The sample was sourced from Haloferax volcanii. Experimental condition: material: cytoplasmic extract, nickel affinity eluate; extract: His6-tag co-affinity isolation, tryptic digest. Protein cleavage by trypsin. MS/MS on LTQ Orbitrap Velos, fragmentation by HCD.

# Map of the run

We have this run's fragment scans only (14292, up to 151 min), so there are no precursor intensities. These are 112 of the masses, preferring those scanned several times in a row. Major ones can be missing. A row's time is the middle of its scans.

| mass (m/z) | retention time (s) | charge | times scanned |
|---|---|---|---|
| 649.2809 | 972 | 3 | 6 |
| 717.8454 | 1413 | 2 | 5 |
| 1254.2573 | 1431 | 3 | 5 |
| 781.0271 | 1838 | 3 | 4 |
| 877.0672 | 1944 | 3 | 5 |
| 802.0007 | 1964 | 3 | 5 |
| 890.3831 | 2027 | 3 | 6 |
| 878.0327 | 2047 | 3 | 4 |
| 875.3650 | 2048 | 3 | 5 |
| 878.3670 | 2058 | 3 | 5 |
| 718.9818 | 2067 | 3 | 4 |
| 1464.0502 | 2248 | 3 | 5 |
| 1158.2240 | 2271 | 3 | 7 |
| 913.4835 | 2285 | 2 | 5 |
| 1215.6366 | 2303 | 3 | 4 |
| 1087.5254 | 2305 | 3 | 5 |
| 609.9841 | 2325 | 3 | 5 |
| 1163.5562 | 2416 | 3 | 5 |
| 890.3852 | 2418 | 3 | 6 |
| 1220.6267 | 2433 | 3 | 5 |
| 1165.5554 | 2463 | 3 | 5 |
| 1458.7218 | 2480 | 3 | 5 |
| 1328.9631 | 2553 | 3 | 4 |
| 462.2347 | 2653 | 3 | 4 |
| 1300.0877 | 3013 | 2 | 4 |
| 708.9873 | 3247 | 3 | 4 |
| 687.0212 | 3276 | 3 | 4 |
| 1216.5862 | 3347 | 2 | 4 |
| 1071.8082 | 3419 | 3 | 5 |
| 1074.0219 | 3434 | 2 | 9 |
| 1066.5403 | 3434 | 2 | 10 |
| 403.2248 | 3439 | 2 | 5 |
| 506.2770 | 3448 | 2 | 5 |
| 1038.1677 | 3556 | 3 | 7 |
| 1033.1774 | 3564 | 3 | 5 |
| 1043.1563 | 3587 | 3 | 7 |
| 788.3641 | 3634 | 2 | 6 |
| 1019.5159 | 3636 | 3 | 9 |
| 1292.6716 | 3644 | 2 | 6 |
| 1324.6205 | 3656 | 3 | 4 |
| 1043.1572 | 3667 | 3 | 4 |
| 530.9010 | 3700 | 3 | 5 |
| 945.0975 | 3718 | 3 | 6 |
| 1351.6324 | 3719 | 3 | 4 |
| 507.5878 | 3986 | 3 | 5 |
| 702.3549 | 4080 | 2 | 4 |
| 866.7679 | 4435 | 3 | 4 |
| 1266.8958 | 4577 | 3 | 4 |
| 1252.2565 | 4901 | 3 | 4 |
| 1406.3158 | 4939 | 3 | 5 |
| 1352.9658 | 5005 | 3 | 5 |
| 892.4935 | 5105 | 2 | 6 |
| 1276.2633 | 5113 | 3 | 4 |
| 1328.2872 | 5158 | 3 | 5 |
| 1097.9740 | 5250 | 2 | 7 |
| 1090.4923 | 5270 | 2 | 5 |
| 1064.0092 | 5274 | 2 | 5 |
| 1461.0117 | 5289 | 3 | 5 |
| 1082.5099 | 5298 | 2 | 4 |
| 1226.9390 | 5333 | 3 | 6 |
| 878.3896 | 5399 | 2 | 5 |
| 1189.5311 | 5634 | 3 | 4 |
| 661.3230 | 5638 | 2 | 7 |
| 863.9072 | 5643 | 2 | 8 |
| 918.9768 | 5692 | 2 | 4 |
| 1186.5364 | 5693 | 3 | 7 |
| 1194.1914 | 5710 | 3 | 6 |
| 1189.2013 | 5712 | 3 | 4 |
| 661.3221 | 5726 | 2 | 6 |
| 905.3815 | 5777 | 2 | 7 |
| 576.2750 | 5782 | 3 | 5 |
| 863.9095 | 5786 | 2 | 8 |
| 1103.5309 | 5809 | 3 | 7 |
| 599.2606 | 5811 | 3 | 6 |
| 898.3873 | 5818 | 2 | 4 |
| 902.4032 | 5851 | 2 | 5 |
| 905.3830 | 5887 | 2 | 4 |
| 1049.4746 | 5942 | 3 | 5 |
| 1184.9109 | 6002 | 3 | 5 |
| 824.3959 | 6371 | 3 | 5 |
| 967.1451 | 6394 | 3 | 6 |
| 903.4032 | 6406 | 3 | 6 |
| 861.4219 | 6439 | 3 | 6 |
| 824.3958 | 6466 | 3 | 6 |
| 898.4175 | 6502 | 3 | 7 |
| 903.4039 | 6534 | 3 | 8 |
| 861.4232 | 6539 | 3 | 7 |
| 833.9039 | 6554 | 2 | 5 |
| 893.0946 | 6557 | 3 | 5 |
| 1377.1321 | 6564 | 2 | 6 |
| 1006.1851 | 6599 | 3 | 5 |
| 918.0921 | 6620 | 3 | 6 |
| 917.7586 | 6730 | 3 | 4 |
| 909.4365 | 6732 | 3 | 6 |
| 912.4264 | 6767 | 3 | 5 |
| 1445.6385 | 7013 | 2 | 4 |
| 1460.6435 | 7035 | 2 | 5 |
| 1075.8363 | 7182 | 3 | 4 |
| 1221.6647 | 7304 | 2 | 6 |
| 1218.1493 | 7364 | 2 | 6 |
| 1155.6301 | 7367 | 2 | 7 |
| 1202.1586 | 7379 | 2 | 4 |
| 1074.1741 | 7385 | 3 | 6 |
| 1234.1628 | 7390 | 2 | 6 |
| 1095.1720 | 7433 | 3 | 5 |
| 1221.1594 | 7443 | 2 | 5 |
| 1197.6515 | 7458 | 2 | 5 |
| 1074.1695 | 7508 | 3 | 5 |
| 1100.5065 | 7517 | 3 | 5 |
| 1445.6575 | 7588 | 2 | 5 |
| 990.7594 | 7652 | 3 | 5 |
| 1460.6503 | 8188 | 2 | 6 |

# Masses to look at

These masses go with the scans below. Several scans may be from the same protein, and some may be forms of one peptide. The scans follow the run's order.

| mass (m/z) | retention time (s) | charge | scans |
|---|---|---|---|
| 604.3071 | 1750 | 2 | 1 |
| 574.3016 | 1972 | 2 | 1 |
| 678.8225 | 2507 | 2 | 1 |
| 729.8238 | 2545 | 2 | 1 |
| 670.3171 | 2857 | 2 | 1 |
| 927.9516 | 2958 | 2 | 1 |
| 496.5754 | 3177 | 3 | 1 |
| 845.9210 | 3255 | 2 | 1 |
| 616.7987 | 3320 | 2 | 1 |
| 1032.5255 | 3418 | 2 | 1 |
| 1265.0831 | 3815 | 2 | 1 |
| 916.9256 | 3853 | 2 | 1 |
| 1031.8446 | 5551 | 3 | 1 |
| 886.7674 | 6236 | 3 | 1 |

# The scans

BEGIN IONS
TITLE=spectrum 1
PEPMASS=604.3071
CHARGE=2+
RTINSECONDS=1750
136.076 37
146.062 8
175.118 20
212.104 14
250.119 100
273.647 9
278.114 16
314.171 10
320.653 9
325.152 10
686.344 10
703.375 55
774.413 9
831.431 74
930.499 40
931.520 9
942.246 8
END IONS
Peaks accounted for: a2 (250.119), y9 (831.431), y7 (703.375), y10 (930.499), imm. Y (136.076), y1 (175.118), b2 (278.114), y7-NH3 (686.344), y8 (774.413)
Hits: {"NYVGAPGSTVSR": 0.90}
Protein: Multicopper oxidase domain-containing protein (FQA18_08570, A0A558GBA0)

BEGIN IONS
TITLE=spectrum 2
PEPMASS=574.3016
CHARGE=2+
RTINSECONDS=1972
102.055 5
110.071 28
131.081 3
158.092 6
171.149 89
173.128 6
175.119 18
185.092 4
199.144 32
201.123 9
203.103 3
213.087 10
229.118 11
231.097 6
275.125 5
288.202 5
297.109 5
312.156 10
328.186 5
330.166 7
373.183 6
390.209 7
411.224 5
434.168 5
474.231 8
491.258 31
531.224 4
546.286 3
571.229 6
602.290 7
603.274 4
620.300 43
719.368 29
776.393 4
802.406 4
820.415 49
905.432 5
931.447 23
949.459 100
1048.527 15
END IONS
Peaks accounted for: no ion series assigned
Hits: no confident match

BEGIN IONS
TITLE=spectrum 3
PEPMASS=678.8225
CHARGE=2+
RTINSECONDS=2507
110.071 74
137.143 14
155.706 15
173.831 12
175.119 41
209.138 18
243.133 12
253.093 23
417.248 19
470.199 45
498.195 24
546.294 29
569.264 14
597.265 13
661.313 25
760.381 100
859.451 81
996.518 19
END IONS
Peaks accounted for: y6 (760.381), y7 (859.451), imm. H (110.071), a5 (470.199), y1 (175.119), y4 (546.294), y5 (661.313), b5 (498.195), internal-DH (253.093), y8 (996.518), y3 (417.248), b6 (597.265), internal-EL (243.133)
Hits: {"GSTDHVVDELER": 0.99}
Protein: Thermosome subunit 2 (cct2, O30560)

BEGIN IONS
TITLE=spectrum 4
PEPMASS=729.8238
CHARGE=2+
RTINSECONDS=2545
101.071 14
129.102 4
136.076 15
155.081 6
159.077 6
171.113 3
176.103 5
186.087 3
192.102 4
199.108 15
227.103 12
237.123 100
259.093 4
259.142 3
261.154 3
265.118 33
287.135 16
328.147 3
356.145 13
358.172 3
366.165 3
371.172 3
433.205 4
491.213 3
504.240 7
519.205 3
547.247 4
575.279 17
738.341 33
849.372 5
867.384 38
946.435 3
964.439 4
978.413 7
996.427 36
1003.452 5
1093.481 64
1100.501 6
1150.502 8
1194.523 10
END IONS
Peaks accounted for: a2 (237.123), y9 (1093.481), y7 (867.384), y8 (996.427), b2 (265.118), y6 (738.341), y5 (575.279), imm. Y (136.076), internal-TP (199.108), internal-PEE (356.145), internal-PE (227.103), y10 (1194.523), y8-H2O (978.413), y4 (504.240), y7-H2O (849.372), y3 (433.205), y2-H2O (259.093), y9 2+ (547.247), internal-TP-CO (171.113), internal-PEEY (519.205), b3 (366.165), internal-YTPE (491.213)
Hits: {"TYTPEEYAAREE": 0.99}
Protein: BolA family transcriptional regulator (FQA18_07150, A0A558GC38)

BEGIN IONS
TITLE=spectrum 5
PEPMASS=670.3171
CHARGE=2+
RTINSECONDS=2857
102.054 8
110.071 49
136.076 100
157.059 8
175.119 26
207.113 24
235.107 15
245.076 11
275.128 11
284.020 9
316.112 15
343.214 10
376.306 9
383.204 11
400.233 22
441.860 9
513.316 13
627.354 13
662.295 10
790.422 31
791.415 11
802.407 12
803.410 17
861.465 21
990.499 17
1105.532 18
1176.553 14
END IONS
Peaks accounted for: imm. Y (136.076), y7 (790.422), y1 (175.119), a2 (207.113), y4 (400.233), y8 (861.465), y10 (1105.532), y9 (990.499), internal-ADE (316.112), b2 (235.107), y11 (1176.553), y5 (513.316), y6 (627.354), y4-NH3 (383.204), internal-DE (245.076), y3 (343.214), imm. E (102.054)
Hits: {"YADEAYNIGPAR": 0.99}
Protein: Acetyl-CoA carboxylase biotin carboxylase subunit (JK351_03570, A0A8T5CX39)

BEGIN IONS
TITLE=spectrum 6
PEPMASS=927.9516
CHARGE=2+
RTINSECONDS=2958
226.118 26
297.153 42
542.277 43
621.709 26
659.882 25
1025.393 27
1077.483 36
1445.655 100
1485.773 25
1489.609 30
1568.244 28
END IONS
Peaks accounted for: y16 (1445.655), b4 (297.153), y12 (1077.483), b3 (226.118)
Hits: {"GAPAIPVGDASTGGSNSSGPR": 0.60}
Protein: Acetyl-CoA carboxylase biotin carboxylase subunit (JK351_03570, A0A8T5CX39), if the peptide is right

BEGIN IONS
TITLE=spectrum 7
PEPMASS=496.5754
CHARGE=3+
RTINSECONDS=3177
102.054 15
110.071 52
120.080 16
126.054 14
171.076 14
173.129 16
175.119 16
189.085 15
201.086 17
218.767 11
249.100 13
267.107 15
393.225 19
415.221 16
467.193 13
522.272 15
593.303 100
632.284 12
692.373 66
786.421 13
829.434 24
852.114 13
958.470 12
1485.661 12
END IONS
Peaks accounted for: y5 (593.303), y6 (692.373), imm. H (110.071), y7 (829.434), y3 (393.225), internal-AE (201.086), y1 (175.119), imm. F (120.080), y7 2+ (415.221), y4 (522.272), a1 (102.054), internal-EH (267.107), a2 (189.085), internal-EH-H2O (249.100), y8 (958.470)
Hits: {"ESLAEEHVAEFAR": 0.99}
Protein: PstS family phosphate ABC transporter substrate-binding protein (JK351_13125, A0A8T5D0W3)

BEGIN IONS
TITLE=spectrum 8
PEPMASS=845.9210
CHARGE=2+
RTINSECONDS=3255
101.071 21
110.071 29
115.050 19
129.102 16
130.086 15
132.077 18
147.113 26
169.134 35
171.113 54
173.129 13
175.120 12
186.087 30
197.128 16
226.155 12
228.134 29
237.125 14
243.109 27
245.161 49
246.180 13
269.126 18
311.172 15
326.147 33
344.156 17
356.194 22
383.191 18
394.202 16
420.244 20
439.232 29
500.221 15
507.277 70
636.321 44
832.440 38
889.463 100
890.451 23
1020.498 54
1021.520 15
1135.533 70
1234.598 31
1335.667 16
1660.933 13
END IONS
Peaks accounted for: y9 (889.463), y5 (507.277), y11 (1135.533), y10 (1020.498), b2 (171.113), y6 (636.321), y8 (832.440), internal-PV-CO (169.134), y12 (1234.598), internal-GQ (186.087), b5-H2O (439.232), b3 (228.134), internal-GGQ (243.109), y1 (147.113), b4 (356.194), imm. Q (101.071), y4 (420.244), internal-GG (115.050), internal-GPVE (383.191), internal-GGQT (344.156), internal-PV (197.128), y1-H2O (129.102), y1-NH3 (130.086), y2 (246.180)
Hits: {"LGGQTVDMGPVESSSVK": 0.99}
Protein: Aspartate carbamoyltransferase (pyrB, A0A558G866)

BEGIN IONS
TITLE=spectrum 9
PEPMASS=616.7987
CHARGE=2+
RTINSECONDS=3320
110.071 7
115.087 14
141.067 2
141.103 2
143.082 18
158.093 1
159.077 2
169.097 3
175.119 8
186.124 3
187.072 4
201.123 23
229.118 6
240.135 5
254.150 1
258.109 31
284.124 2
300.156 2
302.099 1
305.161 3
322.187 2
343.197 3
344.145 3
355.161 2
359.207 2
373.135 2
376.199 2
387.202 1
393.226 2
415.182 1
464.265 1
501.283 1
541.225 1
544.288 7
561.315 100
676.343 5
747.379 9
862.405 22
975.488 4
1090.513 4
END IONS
Peaks accounted for: y5 (561.315), b3 (258.109), internal-DI-CO (201.123), y8 (862.405), b2 (143.082), a2 (115.087), y7 (747.379), y1 (175.119), y5-NH3 (544.288), internal-DI (229.118), y6 (676.343), internal-PAA (240.135), internal-AD (187.072), y9 (975.488), y10 (1090.513), y2-NH3 (305.161), internal-DID (344.145), internal-PA (169.097), y3-NH3 (376.199), y2 (322.187), internal-AD-CO (159.077), internal-ADP (284.124), y3 (393.226), internal-ADPA (355.161), internal-PA-CO (141.103), internal-ADI (300.156), internal-PAAF (387.202), internal-DAD (302.099), y4 (464.265), internal-ADID (415.182), y1-NH3 (158.093)
Hits: {"AADIDADPAAFR": 0.99}
Protein: Aspartate carbamoyltransferase (pyrB, A0A558G866)

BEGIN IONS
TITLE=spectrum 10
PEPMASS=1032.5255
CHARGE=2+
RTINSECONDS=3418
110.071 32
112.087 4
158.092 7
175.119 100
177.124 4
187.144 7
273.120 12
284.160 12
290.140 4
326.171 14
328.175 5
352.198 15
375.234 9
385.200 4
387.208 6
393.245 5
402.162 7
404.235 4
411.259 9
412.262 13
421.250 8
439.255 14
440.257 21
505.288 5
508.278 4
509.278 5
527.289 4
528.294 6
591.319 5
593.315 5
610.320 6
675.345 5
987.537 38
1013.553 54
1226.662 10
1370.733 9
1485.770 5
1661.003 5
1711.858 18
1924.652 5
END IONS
Peaks accounted for: y1 (175.119), imm. H (110.071), y16 (1711.858), b3 (352.198), y11 (1226.662), internal-SPII (411.259), y13 (1370.733), y3 (375.234), y1-NH3 (158.092), a2 (187.144), internal-QGDT (402.162), y6 (675.345), y14 (1485.770), imm. R-NH3 (112.087)
Hits: {"TLHPEDGSPIIVEQGDTVR via the M+1 peak": 0.90}
Protein: Multicopper oxidase domain-containing protein (FQA18_08570, A0A558GBA0)

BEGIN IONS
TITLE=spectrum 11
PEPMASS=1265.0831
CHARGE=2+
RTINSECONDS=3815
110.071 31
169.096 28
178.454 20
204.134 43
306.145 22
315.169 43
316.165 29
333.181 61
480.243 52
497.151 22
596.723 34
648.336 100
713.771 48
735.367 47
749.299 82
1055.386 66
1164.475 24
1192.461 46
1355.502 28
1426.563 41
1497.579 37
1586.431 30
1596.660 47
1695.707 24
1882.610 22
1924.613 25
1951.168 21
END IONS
Peaks accounted for: y6 (648.336), b13 2+ (749.299), b9 (1055.386), y3 (333.181), y4 (480.243), b12 2+ (713.771), b14 (1596.660), y7 (735.367), b10 (1192.461), y3-H2O (315.169), y2 (204.134), b12 (1426.563), b13 (1497.579), imm. H (110.071), internal-PAF (316.165), b11 (1355.502), internal-PA (169.096), b15 (1695.707), internal-YAA (306.145)
Hits: {"TVDQDHEDDHYAAVVVSPAFEGK": 0.99}
Protein: BolA family transcriptional regulator (FQA18_07150, A0A558GC38)

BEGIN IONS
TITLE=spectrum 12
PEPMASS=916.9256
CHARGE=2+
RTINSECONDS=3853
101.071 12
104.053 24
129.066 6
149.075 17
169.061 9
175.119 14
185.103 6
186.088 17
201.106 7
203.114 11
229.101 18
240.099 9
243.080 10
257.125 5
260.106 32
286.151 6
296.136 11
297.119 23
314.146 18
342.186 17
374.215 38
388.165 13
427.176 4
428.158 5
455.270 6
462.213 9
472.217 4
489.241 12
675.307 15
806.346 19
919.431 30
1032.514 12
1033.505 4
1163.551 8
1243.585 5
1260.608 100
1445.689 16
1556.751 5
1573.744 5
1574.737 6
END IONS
Peaks accounted for: y11 (1260.608), y3 (374.215), b2 (260.106), y8 (919.431), imm. M (104.053), y7 (806.346), internal-QQG (314.146), internal-PM (229.101), internal-QG (186.088), internal-PMI (342.186), y13 (1445.689), y6 (675.307), y1 (175.119), b3 (388.165), y9 (1032.514), imm. Q (101.071), y4 (489.241), b2-NH3 (243.080), y10 (1163.551), internal-PM-CO (201.106), y14 13C (1574.737), internal-PMII (455.270), y2-NH3 (286.151), y14 (1573.744), internal-QQ (257.125), y11-NH3 (1243.585), b4-NH3 (428.158), y4-NH3 (472.217), b4-H2O (427.176)
Hits: {"MQQGQPMIIMGEDAQR": 0.99}
Protein: Thermosome subunit 2 (cct2, O30560)

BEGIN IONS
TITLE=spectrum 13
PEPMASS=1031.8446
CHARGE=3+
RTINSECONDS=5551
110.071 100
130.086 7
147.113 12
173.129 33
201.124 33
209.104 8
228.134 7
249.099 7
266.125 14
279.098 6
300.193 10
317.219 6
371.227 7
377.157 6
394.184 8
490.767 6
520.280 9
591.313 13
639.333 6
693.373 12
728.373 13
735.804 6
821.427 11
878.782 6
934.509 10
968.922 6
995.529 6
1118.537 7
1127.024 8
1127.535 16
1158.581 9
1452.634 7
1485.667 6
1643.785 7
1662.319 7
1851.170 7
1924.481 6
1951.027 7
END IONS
Peaks accounted for: imm. H (110.071), b2 (201.124), a2 (173.129), b20 2+ 13C (1127.535), internal-QH (266.125), y5 (591.313), y6 (728.373), y1 (147.113), b6 (693.373), b7 (821.427), b8 (934.509), b3 (300.193), y10 (1158.581), y4 (520.280), internal-QQH (394.184), internal-HA (209.104), b20 2+ (1127.024), b20-NH3 2+ (1118.537), y1-NH3 (130.086), internal-VQ (228.134), y3-H2O (371.227), internal-YD (279.098)
Hits: {"SLVQQHQLVYDALGDHMTTDIHAMELK": 0.90}
Protein: BolA family transcriptional regulator (FQA18_07150, A0A558GC38)

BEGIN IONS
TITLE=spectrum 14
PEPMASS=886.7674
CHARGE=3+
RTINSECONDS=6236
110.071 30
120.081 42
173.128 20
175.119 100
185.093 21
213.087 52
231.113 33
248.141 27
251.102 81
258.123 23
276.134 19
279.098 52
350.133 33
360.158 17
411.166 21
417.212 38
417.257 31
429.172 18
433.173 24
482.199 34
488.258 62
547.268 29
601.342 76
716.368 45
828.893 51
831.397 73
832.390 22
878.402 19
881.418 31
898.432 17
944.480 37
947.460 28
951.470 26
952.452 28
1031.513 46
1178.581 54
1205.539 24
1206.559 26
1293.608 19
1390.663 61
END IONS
Peaks accounted for: y1 (175.119), y7 (601.342), y9 (831.397), y6 (488.258), y14 (1390.663), y12 (1178.581), internal-PD (213.087), y11 (1031.513), y8 (716.368), imm. F (120.081), y10 (944.480), internal-DFS (350.133), b8-NH3 (881.418), imm. H (110.071), b9-NH3 (952.452), a2 (248.141), b9-H2O (951.470), b2-H2O (258.123), internal-PD-CO (185.093), b2 (276.134), y13 (1293.608), internal-PDF (360.158)
Hits: {"QFIVTGHDAPTTPDFSLDDIAGGAGR": 0.99}
Protein: tRNA (pseudouridine(54)-N(1))-methyltransferase (trmY, D4GTL8)

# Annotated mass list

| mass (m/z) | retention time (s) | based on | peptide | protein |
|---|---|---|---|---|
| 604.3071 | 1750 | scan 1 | NYVGAPGSTVSR | Multicopper oxidase domain-containing protein (A0A558GBA0) |
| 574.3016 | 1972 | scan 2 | unassigned | - |
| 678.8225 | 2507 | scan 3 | GSTDHVVDELER | cct2 |
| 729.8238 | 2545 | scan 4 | TYTPEEYAAREE | BolA family transcriptional regulator (A0A558GC38) |
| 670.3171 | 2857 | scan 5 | YADEAYNIGPAR | Acetyl-CoA carboxylase biotin carboxylase subunit (A0A8T5CX39) |
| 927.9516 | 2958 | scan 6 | GAPAIPVGDASTGGSNSSGPR (uncertain) | Acetyl-CoA carboxylase biotin carboxylase subunit (A0A8T5CX39), if the peptide is right |
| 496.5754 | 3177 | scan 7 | ESLAEEHVAEFAR | PstS family phosphate ABC transporter substrate-binding protein (A0A8T5D0W3) |
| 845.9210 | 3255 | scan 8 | LGGQTVDMGPVESSSVK | pyrB |
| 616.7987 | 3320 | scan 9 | AADIDADPAAFR | pyrB |
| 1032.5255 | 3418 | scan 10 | TLHPEDGSPIIVEQGDTVR via the M+1 peak | Multicopper oxidase domain-containing protein (A0A558GBA0) |
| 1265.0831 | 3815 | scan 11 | TVDQDHEDDHYAAVVVSPAFEGK | BolA family transcriptional regulator (A0A558GC38) |
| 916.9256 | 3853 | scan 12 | MQQGQPMIIMGEDAQR | cct2 |
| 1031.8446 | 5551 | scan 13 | SLVQQHQLVYDALGDHMTTDIHAMELK | BolA family transcriptional regulator (A0A558GC38) |
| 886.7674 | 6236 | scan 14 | QFIVTGHDAPTTPDFSLDDIAGGAGR | trmY |

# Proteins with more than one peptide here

- Scans 1 and 10: 2 peptides of Multicopper oxidase domain-containing protein (FQA18_08570, A0A558GBA0). These scans cover residues 3-14 and 259-277 of its 385 residues.
- Scans 3 and 12: 2 peptides of Thermosome subunit 2 (cct2, O30560). These scans cover residues 5-20 and 379-390 of its 557 residues.
- Scans 4, 11 and 13: 3 peptides of BolA family transcriptional regulator (FQA18_07150, A0A558GC38). These scans cover residues 26-87 of its 87 residues.
- Scans 8 and 9: 2 peptides of Aspartate carbamoyltransferase (pyrB, A0A558G866). These scans cover residues 24-35 and 65-81 of its 304 residues.